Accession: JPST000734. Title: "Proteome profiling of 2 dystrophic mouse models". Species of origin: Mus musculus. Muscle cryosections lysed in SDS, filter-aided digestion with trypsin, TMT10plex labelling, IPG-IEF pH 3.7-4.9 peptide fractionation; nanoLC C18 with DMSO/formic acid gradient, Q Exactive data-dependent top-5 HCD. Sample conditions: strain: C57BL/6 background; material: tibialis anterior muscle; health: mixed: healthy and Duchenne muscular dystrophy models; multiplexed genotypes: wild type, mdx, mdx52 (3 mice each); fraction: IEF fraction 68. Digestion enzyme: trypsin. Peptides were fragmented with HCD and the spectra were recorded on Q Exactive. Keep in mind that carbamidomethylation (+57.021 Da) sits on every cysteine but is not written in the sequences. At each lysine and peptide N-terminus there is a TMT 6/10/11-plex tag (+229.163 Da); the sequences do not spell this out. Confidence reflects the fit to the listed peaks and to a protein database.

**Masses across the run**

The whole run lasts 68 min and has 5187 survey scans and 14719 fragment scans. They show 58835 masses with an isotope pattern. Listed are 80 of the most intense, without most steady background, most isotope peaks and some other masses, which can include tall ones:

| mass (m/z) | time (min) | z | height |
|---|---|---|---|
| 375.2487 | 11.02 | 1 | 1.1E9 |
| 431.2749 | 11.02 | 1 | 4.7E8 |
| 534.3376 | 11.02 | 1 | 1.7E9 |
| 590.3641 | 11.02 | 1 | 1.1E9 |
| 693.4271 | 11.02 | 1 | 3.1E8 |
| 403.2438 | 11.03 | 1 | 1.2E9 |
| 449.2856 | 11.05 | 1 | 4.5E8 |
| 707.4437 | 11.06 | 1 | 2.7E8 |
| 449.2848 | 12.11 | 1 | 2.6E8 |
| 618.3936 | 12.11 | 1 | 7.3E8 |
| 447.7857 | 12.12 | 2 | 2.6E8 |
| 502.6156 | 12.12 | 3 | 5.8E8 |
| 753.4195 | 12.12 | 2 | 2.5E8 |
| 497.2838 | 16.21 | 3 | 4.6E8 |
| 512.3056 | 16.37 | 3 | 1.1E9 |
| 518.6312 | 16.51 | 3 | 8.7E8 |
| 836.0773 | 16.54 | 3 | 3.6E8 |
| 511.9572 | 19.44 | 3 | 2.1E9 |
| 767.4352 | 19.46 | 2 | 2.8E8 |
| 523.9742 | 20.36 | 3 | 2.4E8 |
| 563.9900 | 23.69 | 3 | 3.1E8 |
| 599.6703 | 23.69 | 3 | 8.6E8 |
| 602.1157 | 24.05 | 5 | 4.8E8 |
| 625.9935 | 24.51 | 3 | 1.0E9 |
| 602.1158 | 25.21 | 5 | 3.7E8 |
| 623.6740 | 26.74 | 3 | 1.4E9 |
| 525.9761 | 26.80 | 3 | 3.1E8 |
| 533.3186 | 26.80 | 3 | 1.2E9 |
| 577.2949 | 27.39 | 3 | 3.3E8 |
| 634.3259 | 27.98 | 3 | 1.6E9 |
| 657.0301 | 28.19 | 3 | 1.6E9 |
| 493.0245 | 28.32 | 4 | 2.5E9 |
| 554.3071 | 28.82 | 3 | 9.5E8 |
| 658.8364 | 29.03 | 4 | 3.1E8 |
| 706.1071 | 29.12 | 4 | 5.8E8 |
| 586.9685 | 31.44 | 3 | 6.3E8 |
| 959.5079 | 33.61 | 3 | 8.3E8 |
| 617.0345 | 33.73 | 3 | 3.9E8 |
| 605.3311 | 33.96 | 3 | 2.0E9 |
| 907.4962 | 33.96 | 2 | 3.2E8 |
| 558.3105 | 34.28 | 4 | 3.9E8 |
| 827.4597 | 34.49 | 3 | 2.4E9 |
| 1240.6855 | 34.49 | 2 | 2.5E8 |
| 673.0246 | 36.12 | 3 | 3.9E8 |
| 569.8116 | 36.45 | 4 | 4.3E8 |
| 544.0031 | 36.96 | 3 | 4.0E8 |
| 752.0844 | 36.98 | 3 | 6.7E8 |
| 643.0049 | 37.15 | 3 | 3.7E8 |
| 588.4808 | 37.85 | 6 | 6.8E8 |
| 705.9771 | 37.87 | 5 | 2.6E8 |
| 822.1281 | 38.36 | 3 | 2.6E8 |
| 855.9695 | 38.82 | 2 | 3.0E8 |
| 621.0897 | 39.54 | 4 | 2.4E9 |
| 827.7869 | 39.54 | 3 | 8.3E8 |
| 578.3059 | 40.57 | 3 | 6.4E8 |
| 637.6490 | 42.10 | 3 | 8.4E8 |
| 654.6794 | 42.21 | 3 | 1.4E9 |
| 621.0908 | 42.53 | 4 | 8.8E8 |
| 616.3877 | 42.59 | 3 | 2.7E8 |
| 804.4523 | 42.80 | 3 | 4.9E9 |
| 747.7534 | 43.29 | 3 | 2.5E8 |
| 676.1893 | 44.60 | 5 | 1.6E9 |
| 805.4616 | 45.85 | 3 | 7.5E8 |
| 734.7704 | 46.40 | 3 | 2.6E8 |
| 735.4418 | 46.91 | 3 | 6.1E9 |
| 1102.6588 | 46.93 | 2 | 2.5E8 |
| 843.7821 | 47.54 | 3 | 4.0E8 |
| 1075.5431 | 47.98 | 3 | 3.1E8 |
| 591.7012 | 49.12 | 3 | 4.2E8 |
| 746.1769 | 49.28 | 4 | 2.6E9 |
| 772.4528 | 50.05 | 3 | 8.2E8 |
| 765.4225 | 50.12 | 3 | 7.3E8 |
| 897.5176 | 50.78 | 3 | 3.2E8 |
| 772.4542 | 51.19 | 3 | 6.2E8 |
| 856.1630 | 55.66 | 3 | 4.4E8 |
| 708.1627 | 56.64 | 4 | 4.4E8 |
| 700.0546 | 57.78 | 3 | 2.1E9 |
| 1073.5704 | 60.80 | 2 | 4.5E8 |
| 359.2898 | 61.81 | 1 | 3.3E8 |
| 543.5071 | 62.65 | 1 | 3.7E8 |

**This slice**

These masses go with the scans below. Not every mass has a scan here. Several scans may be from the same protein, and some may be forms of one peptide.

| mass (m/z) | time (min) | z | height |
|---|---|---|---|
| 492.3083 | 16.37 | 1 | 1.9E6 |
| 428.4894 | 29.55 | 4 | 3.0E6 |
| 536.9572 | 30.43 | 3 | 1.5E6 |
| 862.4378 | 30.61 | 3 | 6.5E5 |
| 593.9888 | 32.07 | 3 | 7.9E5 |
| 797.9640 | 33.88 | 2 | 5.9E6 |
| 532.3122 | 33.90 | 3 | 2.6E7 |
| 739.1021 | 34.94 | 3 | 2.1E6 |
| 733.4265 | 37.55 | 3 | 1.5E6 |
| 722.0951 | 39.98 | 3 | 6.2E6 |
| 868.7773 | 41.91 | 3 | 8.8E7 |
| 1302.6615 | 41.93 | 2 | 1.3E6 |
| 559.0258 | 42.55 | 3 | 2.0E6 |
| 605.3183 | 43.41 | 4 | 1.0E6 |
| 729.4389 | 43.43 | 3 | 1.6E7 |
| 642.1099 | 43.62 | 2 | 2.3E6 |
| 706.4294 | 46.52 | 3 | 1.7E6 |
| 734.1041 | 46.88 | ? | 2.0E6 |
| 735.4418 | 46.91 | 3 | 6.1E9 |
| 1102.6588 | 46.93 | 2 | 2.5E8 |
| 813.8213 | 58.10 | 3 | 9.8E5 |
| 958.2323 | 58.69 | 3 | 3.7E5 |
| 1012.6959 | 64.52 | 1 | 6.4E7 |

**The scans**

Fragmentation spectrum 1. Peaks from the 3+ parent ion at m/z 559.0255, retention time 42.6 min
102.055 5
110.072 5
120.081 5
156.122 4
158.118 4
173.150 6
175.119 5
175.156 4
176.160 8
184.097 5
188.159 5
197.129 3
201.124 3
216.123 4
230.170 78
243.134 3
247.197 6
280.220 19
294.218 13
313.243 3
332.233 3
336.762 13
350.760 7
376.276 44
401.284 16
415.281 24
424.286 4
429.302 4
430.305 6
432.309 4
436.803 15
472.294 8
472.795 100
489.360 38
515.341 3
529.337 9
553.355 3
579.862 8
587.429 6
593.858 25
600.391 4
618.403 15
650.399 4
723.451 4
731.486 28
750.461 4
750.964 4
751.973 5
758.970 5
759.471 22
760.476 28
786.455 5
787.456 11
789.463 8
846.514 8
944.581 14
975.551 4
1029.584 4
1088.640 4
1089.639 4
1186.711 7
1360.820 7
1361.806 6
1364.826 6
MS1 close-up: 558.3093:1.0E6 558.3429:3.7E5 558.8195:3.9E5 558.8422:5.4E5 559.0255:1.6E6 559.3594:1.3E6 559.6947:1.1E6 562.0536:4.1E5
Candidate: KLEDLELK (0.99)
Source protein: Serine/threonine-protein phosphatase 2A 56 kDa regulatory subunit epsilon isoform (Ppp2r5e, Q61151)
Marked peaks: b4++ (472.795) | cleaved tag (230.170) | y1 (376.276) | y2 (489.360) | y4 (731.486) | b6++ (593.858) | b3++ (415.281) | y3 (618.403) | b4 (944.581) | b1++ (294.218) | b5++ (529.337) | y5 (846.514) | b6 (1186.711) | b2++ (350.760) | b1 (587.429) | imm E (102.055) | y3-H2O (600.391) | b7++ (650.399) | y7 iso1 (1089.639) | y6 (975.551) | y7 (1088.640) | prec-NH3+++ (553.355) | int LE (243.134)

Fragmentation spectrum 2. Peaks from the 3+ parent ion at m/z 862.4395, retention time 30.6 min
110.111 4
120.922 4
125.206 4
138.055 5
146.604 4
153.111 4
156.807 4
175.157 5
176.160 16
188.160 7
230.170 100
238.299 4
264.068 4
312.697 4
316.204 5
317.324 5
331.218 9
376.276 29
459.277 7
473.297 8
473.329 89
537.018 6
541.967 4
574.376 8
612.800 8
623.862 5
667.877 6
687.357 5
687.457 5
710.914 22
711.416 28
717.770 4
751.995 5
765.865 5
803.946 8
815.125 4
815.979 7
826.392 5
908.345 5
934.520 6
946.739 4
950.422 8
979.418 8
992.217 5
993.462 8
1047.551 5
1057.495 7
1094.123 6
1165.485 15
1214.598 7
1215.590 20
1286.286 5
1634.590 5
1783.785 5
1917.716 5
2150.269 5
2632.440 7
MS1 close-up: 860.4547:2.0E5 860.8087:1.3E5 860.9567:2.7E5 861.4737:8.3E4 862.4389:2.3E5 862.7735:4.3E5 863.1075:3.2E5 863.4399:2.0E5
Candidate: TQCCAEADKESCLTPK (0.99)
Source protein: Albumin (Alb, P07724)
Marked peaks: cleaved tag (230.170) | y2 (473.329) | y1 (376.276) | y8++ iso1 (711.416) | y8++ (710.914) | b8 (1165.485) | b1 (331.218) | b6 (979.418) | y3 (574.376) | y10++ (803.946) | b2 (459.277) | y6 (934.520) | b10++ (826.392) | y4 (687.457)

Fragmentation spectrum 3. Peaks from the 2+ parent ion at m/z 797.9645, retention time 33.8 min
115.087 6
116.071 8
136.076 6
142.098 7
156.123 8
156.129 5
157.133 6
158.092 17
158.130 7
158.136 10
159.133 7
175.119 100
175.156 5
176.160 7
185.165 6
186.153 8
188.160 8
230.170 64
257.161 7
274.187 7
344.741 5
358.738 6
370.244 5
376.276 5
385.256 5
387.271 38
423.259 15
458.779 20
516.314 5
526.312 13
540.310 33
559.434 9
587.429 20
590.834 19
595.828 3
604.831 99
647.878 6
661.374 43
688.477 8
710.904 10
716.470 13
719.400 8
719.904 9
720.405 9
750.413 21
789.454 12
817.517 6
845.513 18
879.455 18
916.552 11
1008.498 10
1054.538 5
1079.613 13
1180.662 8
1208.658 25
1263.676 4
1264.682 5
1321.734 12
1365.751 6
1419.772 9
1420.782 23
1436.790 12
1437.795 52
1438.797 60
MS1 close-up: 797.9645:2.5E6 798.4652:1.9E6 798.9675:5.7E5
Candidate: KEEAYELVR (0.99)
Source protein: N-alpha-acetyltransferase 15, NatA auxiliary subunit (Naa15, Q80UM3)
Marked peaks: y1 (175.119) | b6++ (604.831) | cleaved tag (230.170) | b7++ (661.374) | y3 (387.271) | b5++ (540.310) | b6 (1208.658) | y6 (750.413) | b4++ (458.779) | b1 (587.429) | b3 (845.513) | y7 (879.455) | y1-NH3 (158.092) | b5 (1079.613) | b2 (716.470) | prec-NH3++ (789.454) | b7 (1321.734) | b4 (916.552) | y8 (1008.498) | b8++ (710.904) | a1 (559.434) | a6 (1180.662) | a2 (688.477) | y2-NH3 (257.161) | y2 (274.187) | imm Y (136.076) | a3 (817.517) | y4 (516.314) | y3-NH3 (370.244) | b6-H2O++ (595.828)

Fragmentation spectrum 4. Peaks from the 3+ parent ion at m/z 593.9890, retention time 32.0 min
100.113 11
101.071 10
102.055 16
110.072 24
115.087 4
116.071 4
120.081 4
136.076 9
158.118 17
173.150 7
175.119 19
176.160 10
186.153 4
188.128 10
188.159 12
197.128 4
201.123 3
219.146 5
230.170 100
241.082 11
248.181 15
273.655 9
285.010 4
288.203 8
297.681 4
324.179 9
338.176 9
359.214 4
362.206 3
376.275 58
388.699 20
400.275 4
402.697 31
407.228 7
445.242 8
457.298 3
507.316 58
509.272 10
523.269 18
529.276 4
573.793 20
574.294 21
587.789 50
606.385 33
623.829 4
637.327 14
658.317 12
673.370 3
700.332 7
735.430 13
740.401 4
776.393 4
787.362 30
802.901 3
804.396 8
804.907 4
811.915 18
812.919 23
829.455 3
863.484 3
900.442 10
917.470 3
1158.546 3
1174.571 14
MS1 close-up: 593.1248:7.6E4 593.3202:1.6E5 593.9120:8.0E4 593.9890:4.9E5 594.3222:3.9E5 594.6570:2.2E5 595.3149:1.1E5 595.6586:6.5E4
Candidate: CREEIQEVMK (0.99)
Source protein: Cytochrome P450, family 4, subfamily f, polypeptide 39 (Cyp4f39, Q8BGU0)
Marked peaks: cleaved tag (230.170) | y1 (376.275) | y2 (507.316) | b7++ (587.789) | y3 (606.385) | b4++ (402.697) | b4-NH3 (787.362) | b6++ (523.269) | imm E (102.055) | b7 (1174.571) | b8++ (637.327) | y4 (735.430) | b3-NH3 (658.317) | imm Q (101.071) | b5-NH3 (900.442) | b3++ (338.176) | b2++ (273.655) | y4-H2O++ (359.214) | b2-NH3 (529.276) | a1 (362.206) | y5 (863.484) | b5 (917.470)

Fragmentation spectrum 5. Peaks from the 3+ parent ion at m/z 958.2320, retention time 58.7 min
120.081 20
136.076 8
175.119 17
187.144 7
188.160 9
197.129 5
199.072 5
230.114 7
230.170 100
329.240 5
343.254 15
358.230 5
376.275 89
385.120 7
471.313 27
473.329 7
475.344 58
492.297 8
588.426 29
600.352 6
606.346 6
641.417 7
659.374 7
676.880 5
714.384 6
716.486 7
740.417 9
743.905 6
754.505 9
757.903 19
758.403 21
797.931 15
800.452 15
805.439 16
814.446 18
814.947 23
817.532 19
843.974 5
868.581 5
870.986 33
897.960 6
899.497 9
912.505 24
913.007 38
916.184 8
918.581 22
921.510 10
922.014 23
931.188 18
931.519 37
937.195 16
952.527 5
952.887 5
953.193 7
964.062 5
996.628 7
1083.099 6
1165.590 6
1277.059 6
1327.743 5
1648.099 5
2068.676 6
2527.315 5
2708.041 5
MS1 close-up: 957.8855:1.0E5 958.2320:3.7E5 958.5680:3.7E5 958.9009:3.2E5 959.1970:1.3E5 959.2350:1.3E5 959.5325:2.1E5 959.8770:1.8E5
Candidate: LQELNRVESESLLTLTTQLVK (0.99)
Source protein: Small ribosomal subunit protein mS27 (Mrps27, Q8BK72)
Marked peaks: cleaved tag (230.170) | y1 (376.275) | y2 (475.344) | b14-H2O++ iso1 (913.007) | b13++ (870.986) | y3 (588.426) | b2 (471.313) | b14-H2O++ (912.505) | b12++ iso1 (814.947) | y6 (918.581) | b11++ iso1 (758.403) | y5 (817.532) | b11++ (757.903) | b12++ (814.446) | b12-H2O++ (805.439) | b1 (343.254) | b14++ (921.510) | b6++ (492.297) | y4 (716.486) | int TQ (230.114) | b10++ (714.384) | b3 (600.352) | b8++ (606.346)

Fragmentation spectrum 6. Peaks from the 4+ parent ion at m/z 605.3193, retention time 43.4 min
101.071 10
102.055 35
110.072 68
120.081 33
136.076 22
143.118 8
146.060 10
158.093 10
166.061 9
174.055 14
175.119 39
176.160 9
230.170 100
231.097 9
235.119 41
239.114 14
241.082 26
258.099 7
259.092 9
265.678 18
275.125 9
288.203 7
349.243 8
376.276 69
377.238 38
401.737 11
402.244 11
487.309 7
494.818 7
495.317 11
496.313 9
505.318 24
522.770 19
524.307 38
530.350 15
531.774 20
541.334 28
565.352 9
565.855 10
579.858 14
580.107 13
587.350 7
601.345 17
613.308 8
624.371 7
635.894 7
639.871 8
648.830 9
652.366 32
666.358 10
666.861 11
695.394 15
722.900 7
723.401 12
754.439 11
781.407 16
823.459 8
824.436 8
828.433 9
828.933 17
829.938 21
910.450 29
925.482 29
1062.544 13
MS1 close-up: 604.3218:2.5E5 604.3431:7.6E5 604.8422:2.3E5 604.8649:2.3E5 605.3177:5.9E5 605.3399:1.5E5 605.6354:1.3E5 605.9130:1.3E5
Candidate: FFQEEVIPHHTEW(+3.99)EK (0.90)
Source protein: Long-chain specific acyl-CoA dehydrogenase, mitochondrial (Acadl, P51174)
Marked peaks: cleaved tag (230.170) | y1 (376.276) | imm H (110.072) | int PH (235.119) | b2 (524.307) | b1 (377.238) | imm E (102.055) | imm F (120.081) | b3 (652.366) | b5 (910.450) | y5 (925.482) | int EE-H2O (241.082) | y2 (505.318) | y6++ (531.774) | y6-H2O++ (522.770) | b4 (781.407) | y3 (695.394) | int HT (239.114) | y6 (1062.544) | imm Q (101.071) | int EE (259.092) | int HH (275.125) | a2 (496.313) | y8++ (648.830) | int TE (231.097) | a1 (349.243) | y4 (824.436) | y2-H2O (487.309) | a3 (624.371)

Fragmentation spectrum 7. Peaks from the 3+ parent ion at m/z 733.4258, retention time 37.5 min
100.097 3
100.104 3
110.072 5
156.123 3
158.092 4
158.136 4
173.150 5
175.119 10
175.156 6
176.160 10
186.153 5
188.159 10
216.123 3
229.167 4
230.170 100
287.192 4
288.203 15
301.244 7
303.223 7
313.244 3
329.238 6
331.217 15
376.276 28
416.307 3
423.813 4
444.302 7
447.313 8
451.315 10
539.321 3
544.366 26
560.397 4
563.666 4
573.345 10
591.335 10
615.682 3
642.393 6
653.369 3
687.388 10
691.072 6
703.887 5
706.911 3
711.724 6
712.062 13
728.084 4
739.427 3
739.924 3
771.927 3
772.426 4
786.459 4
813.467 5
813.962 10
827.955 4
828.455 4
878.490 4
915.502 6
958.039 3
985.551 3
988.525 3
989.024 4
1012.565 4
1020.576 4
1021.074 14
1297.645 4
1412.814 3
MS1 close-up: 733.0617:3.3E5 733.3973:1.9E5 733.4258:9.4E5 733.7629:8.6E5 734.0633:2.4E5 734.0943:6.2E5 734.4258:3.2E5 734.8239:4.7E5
Candidate: TLENVEVN(-17.03)GEKPAK (0.70)
Source protein: Peptidyl-prolyl cis-trans isomerase D (Ppid, Q9CR16), if the peptide is right
Marked peaks: cleaved tag (230.170) | y1 (376.276) | y3 (544.366) | b1 (331.217) | b4 (687.388) | y11++ iso1 (813.962) | b3 (573.345) | y4++ (451.315) | y2 (447.313) | a1 (303.223) | b2 (444.302) | y8++ (642.393) | b6 (915.502) | y11++ (813.467) | b11++ iso1 (828.455) | b5 (786.459) | b11++ (827.955) | b10 (1297.645) | y9++ (706.911) | a2 (416.307) | y9 (1412.814)

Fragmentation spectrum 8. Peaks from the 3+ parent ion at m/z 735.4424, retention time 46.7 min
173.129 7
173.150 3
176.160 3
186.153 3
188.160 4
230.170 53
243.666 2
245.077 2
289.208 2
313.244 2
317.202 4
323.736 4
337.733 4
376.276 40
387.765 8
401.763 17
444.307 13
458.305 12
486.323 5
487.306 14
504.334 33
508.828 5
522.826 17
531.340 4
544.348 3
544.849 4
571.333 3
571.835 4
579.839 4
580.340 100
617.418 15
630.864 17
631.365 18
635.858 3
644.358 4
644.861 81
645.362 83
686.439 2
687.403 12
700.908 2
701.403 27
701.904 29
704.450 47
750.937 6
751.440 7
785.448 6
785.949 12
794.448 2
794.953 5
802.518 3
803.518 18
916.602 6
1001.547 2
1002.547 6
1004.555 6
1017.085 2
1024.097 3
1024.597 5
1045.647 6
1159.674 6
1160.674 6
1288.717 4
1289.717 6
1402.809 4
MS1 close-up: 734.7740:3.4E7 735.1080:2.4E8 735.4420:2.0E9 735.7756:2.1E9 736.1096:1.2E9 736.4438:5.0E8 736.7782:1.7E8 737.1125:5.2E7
Candidate: SKQLEDELVSLQK (0.99)
Source protein: Tropomyosin alpha-1 chain (Tpm1, P58771)
Marked peaks: b6++ (580.340) | y9++ (645.362) | b7++ (644.861) | cleaved tag (230.170) | y4 (704.450) | y1 (376.276) | y2 (504.334) | y10++ (701.904) | b8++ (701.403) | y5 (803.518) | b3++ (401.763) | b5++ (522.826) | y3 (617.418) | y2-NH3 (487.306) | b10-H2O++ iso1 (785.949) | b4++ (458.305) | b9++ iso1 (751.440) | b10-H2O++ (785.448) | y8 (1160.674) | y7 (1045.647) | y9 (1289.717) | b6 (1159.674) | b9++ (750.937) | y6 (916.602) | y2-H2O (486.323) | b2++ (337.733) | b7 (1288.717) | b1 (317.202) | y10 (1402.809) | b6-H2O++ iso1 (571.835) | b3 (802.518) | b6-H2O++ (571.333) | b7-H2O++ (635.858) | y4-H2O (686.439) | b10++ (794.448) | int ED (245.077) | a1 (289.208)

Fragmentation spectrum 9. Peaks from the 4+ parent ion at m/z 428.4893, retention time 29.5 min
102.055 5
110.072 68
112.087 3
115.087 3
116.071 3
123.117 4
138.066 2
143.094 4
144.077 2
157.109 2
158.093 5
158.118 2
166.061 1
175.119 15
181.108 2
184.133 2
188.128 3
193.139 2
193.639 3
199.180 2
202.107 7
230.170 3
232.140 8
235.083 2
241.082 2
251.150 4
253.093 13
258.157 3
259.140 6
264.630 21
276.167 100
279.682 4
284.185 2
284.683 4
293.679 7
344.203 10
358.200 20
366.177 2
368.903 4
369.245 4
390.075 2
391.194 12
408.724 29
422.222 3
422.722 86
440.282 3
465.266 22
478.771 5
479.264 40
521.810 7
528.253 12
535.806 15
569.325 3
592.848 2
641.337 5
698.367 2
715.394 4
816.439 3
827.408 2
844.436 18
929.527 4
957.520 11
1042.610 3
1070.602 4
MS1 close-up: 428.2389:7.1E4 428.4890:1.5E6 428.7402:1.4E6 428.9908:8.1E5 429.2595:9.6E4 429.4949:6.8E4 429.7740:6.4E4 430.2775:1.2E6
Candidate: RAEEELLLHDTR (0.99)
Source protein: Protein phosphatase 1 regulatory subunit 12C (Ppp1r12c, Q3UMT1)
Marked peaks: y2 (276.167) | b5++ (422.722) | imm H (110.072) | b6++ (479.264) | y4++ (264.630) | b4++ (358.200) | b5 (844.436) | b7++ (535.806) | y1 (175.119) | int HD (253.093) | y3 (391.194) | y4 (528.253) | b6 (957.520) | b3++ (293.679) | y2-NH3 (259.140) | y5 (641.337) | imm E (102.055) | y1-NH3 (158.093) | a6 (929.527) | b4 (715.394) | b7 (1070.602) | int LH (251.150) | imm R-NH3 (112.087) | b3-NH3 (569.325) | a5 (816.439) | b2-NH3 (440.282) | y2-H2O (258.157) | cleaved tag (230.170) | b1++ (193.639) | a7 (1042.610) | b5-NH3 (827.408) | int LHD (366.177) | b4-NH3 (698.367) | y1-H2O (157.109)

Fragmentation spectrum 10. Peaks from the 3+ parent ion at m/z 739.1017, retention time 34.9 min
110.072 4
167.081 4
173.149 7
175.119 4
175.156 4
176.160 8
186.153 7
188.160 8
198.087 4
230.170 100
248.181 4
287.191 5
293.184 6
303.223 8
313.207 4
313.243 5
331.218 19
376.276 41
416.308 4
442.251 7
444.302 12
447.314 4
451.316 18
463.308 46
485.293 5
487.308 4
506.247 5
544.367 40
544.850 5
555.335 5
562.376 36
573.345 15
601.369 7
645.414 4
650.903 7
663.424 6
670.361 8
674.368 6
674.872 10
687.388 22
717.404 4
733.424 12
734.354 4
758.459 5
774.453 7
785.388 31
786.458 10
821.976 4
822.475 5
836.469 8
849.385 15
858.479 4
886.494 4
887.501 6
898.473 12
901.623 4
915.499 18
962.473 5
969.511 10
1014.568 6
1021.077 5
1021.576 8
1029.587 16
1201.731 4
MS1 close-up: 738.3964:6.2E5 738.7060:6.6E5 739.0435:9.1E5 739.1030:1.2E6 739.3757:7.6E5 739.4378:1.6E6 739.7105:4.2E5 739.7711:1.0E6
Candidate: TLENVEVNGEKPAK (0.99)
Source protein: Peptidyl-prolyl cis-trans isomerase D (Ppid, Q9CR16)
Marked peaks: cleaved tag (230.170) | y1 (376.276) | y3 (544.367) | b4 (687.388) | b1 (331.218) | y4++ (451.316) | b6 (915.499) | b3 (573.345) | prec-NH3+++ (733.424) | b2 (444.302) | b6-NH3 (898.473) | b5 (786.458) | b4-NH3 (670.361) | b11++ (836.469) | a1 (303.223) | y8++ (650.903) | y7++ (601.369) | b7 (1014.568) | a6 (887.501) | a5 (758.459) | b3-H2O (555.335) | y11++ iso1 (822.475) | int EK (487.308) | y4 (901.623) | y2 (447.314) | y7 (1201.731) | y11++ (821.976) | a2 (416.308) | y12++ (886.494)

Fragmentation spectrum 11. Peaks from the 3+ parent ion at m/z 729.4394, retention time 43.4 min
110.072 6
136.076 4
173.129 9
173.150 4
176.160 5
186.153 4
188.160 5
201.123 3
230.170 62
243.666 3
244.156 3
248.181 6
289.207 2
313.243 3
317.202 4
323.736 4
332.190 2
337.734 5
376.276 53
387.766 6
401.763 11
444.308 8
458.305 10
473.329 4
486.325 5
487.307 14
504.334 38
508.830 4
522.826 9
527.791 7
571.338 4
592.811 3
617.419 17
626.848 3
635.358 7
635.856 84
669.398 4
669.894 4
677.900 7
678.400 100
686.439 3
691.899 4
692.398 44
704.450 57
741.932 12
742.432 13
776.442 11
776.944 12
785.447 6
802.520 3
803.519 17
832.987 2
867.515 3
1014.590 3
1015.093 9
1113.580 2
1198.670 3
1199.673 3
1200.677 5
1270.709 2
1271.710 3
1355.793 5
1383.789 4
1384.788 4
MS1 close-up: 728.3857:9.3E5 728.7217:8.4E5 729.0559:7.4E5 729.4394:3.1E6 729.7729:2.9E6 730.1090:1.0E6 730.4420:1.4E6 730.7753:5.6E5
Against scan 8, the neutral mass is about 18.01 Da lighter. Recurring here: scan 8's b3++, b4++, b5++, y1, y2, y3, y4 and y5. Shifted by that mass, divided by the ion's charge: scan 8's b6++ to 571.338, b7 to 1270.709, b7++ to 635.856, b8++ to 692.398, b9++ to 741.932.
Candidate: SKQLED(-18.01)ELVSLQK (0.90)
Source protein: Tropomyosin alpha-1 chain (Tpm1, P58771)
Marked peaks: b7++ (635.856) | cleaved tag (230.170) | y4 (704.450) | y1 (376.276) | b8++ (692.398) | y2 (504.334) | y5 (803.519) | y3 (617.419) | y2-NH3 (487.307) | b9++ iso1 (742.432) | b10-H2O++ iso1 (776.944) | b9++ (741.932) | b3++ (401.763) | b10-H2O++ (776.442) | b4++ (458.305) | int SL-CO (173.129) | b5++ (522.826) | b10++ (785.447) | a8 (1355.793) | y2-H2O (486.325) | b2++ (337.734) | y10 (1384.788) | b8 (1383.789) | b6++ (571.338) | b1 (317.202) | y4-H2O (686.439) | b3 (802.520) | int SL (201.123) | y9 (1271.710) | y2-NH3++ (244.156) | b7-H2O++ (626.848) | b7 (1270.709) | a1 (289.207) | b11-H2O++ (832.987)

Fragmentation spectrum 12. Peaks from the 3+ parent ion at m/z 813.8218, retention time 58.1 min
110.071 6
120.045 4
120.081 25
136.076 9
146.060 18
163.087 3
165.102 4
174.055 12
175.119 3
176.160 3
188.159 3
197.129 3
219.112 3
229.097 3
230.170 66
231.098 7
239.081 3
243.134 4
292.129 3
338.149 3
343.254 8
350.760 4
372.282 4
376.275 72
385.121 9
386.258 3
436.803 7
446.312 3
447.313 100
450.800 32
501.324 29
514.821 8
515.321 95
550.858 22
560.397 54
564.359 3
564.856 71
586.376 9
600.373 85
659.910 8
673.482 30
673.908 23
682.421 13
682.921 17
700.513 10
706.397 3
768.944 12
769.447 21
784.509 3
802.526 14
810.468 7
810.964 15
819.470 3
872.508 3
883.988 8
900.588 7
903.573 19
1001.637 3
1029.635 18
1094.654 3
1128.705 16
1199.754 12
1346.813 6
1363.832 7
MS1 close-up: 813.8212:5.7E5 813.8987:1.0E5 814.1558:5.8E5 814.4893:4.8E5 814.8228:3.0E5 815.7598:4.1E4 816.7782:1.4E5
Candidate: LKAEEVAFW(+3.99)TELLAK (0.90)
Source protein: Carboxylesterase 1C (Ces1c, P23953)
Marked peaks: y2 (447.313) | b5++ (515.321) | b7++ (600.373) | y1 (376.275) | b6++ (564.856) | cleaved tag (230.170) | y3 (560.397) | b4++ (450.800) | y4 (673.482) | imm F (120.081) | b8++ (673.908) | b9++ iso1 (769.447) | y6 (903.573) | b5 (1029.635) | b6 (1128.705) | b10-NH3++ (810.964) | y5 (802.526) | b9++ (768.944) | b2 (700.513) | b11++ (883.988) | b1 (343.254) | b4 (900.588) | int TE (231.098) | b10-H2O++ (810.468) | b8 (1346.813) | b2++ (350.760) | int EL (243.134) | y5-H2O (784.509) | int FW(+3.99) (338.149) | int W(+3.99)T (292.129) | b10++ (819.470) | a5 (1001.637) | int AF (219.112)

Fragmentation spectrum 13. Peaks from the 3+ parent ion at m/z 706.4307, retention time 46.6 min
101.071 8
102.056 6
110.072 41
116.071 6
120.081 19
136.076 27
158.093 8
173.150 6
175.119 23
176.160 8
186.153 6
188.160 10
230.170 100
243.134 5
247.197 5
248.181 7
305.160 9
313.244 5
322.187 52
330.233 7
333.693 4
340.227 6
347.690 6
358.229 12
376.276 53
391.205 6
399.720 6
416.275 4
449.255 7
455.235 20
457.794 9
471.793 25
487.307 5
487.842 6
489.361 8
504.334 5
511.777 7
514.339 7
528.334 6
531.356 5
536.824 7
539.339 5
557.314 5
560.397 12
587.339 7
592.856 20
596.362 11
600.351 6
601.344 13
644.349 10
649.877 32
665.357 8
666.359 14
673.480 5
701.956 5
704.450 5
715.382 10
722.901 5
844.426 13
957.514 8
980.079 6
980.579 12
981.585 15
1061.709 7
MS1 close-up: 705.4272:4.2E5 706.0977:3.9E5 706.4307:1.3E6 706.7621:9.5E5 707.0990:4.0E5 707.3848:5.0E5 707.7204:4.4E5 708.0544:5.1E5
Candidate: QLEDELVSLQKK (0.90) / QLEDELVSLKQK (0.05)
The peaks leave doubt about the order of one residue pair.
Source protein: Tropomyosin alpha-1 chain (Tpm1, P58771)
Marked peaks for the first candidate: cleaved tag (230.170) | y1 (376.276) | b5 (844.426) | b1 (358.229) | b4 (715.382) | b6 (957.514) | imm Q (101.071) | y5 (1061.709) | a1 (330.233) | y4++ (487.842) | imm E (102.056) | b3 (600.351) | y8++ (701.956) | y5++ (531.356)

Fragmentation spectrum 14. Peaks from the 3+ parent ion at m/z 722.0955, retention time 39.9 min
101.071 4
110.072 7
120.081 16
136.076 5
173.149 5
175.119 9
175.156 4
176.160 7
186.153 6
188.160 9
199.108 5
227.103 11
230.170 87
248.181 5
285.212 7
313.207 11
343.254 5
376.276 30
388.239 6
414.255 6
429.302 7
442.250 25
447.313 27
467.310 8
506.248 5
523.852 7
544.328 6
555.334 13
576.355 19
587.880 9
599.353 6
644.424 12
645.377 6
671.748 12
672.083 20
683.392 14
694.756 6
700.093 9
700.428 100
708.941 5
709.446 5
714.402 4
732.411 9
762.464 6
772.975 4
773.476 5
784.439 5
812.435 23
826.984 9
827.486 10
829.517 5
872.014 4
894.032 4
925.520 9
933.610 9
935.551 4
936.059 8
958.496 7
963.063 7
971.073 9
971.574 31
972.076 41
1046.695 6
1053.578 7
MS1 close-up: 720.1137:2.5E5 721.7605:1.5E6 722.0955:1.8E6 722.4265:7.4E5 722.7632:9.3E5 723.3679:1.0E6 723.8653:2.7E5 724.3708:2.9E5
Candidate: M(+15.99)ELQEIQLKEAK with an M+1 precursor (0.50) / M(+15.99)EIQEIQLKEAK with an M+1 precursor (0.50)
These differ only by I and L, which have the same mass.
Source protein: Tropomyosin alpha-1 chain (Tpm1, P58771) (or a close relative)
Marked peaks for the first candidate: y8-NH3++ (700.428) | cleaved tag (230.170) | y1 (376.276) | y2 (447.313) | b2-CH4SO (442.250) | b5-CH4SO (812.435) | y3 (576.355) | b4-CH4SO (683.392) | b3-CH4SO (555.334) | y7++ (644.424) | y4 (933.610) | y6++ (587.880) | b6-CH4SO (925.520) | y4++ (467.310) | b7-CH4SO (1053.578) | y5++ (523.852) | y2-H2O (429.302) | y5 (1046.695) | b2 (506.248) | y8++ iso1 (709.446) | y9++ iso1 (773.476) | y8++ (708.941) | y10++ (829.517) | imm Q (101.071) | y11++ (894.032) | y9++ (772.975)

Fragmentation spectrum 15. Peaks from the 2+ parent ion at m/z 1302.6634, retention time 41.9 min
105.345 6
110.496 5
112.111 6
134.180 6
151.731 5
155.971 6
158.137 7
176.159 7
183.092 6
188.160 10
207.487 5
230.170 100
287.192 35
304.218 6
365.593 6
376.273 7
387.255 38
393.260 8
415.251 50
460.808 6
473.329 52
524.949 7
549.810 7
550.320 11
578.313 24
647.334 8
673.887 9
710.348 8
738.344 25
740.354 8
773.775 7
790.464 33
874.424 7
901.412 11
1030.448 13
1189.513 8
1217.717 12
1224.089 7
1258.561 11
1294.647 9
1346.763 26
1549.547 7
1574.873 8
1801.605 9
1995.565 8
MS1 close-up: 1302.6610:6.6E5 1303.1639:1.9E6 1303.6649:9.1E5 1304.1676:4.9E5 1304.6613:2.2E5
Candidate: GQYCYELDETAVRPGYPK (0.99)
Source protein: Vitronectin (Vtn, P29788)
Marked peaks: cleaved tag (230.170) | y2 (473.329) | b2 (415.251) | a2 (387.255) | b1 (287.192) | y5 (790.464) | y10 (1346.763) | b4 (738.344) | b3 (578.313) | b6 (1030.448) | y9 (1217.717) | b5 (901.412) | a3 (550.320) | b8 (1258.561) | y10++ (673.887) | a4 (710.348) | y12 (1574.873) | y1 (376.273)

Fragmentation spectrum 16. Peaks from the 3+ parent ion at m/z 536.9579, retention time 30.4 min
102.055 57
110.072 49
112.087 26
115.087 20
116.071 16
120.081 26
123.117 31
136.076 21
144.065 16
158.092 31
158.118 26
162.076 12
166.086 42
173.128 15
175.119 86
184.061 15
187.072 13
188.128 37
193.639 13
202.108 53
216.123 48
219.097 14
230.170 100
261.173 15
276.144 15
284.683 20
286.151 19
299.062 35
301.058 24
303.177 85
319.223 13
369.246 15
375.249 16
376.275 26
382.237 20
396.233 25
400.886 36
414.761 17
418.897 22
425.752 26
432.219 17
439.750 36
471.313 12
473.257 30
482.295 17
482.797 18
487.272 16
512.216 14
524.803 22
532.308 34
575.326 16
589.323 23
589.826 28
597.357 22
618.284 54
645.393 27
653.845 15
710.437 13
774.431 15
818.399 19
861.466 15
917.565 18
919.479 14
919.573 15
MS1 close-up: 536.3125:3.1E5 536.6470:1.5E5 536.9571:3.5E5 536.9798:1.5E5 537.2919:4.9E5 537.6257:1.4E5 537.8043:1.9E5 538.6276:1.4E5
Candidate: RYLESLGEEQR (0.99)
Source protein: Nucleobindin-1 (Nucb1, Q02819)
Marked peaks: cleaved tag (230.170) | y1 (175.119) | y2 (303.177) | imm E (102.055) | y5 (618.284) | b5++ (439.750) | b2-NH3 (532.308) | y1-NH3 (158.092) | b8++ iso1 (589.826) | b3-NH3 (645.393) | imm R-NH3 (112.087) | b4++ (396.233) | b8++ (589.323) | b7++ (524.803) | imm Y (136.076) | y7 (818.399) | y2-NH3 (286.151) | y3 (432.219) | b5-NH3 (861.466) | b9++ (653.845) | b4-NH3 (774.431) | b1++ (193.639)

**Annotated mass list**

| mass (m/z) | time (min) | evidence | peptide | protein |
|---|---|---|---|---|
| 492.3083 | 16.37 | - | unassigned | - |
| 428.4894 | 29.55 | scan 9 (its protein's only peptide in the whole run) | RAEEELLLHDTR | Ppp1r12c (rests on one peptide) |
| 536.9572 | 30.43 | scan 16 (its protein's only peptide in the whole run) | RYLESLGEEQR | Nucb1 (rests on one peptide) |
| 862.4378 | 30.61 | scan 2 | TQCCAEADKESCLTPK | Alb |
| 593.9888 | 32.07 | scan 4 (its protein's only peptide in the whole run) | CREEIQEVMK | Cyp4f39 (rests on one peptide) |
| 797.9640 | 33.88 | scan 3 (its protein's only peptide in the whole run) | KEEAYELVR | Naa15 (rests on one peptide) |
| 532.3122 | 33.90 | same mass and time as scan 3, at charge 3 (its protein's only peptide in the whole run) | KEEAYELVR | Naa15 (rests on one peptide) |
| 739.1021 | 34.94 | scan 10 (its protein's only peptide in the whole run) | TLENVEVNGEKPAK | Ppid (rests on one peptide) |
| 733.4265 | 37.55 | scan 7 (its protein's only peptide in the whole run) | TLENVEVN(-17.03)GEKPAK (uncertain) | Ppid, if the peptide is right (rests on one peptide) |
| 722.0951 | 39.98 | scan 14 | M(+15.99)ELQEIQLKEAK with an M+1 precursor (I or L uncertain) | Tpm1 (or a close relative) |
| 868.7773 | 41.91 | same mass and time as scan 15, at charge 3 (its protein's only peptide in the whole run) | GQYCYELDETAVRPGYPK | Vtn (rests on one peptide) |
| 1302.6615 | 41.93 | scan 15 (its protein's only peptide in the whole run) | GQYCYELDETAVRPGYPK | Vtn (rests on one peptide) |
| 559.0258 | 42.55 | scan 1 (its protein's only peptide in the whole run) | KLEDLELK | Ppp2r5e (rests on one peptide) |
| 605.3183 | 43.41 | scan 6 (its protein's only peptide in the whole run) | FFQEEVIPHHTEW(+3.99)EK | Acadl (rests on one peptide) |
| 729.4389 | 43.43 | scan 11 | SKQLED(-18.01)ELVSLQK | Tpm1 |
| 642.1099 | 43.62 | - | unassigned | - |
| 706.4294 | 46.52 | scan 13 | QLEDELVSLQKK | Tpm1 |
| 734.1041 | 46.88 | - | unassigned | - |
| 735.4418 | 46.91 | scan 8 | SKQLEDELVSLQK | Tpm1 |
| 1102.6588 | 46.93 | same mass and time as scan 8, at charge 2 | SKQLEDELVSLQK | Tpm1 |
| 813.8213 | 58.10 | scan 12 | LKAEEVAFW(+3.99)TELLAK | Ces1c |
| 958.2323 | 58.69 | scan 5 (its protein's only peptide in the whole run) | LQELNRVESESLLTLTTQLVK | Mrps27 (rests on one peptide) |
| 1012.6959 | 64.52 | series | probably an ethoxylated polymer, in a series with steps of C2H4O | - |

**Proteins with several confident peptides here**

- Scans 8, 11, 13 and 14: 3 peptides of Tropomyosin alpha-1 chain (Tpm1, P58771). These scans cover residues 36-49 and 141-152 of its 284 residues. 1 of the peptides could also come from a close relative.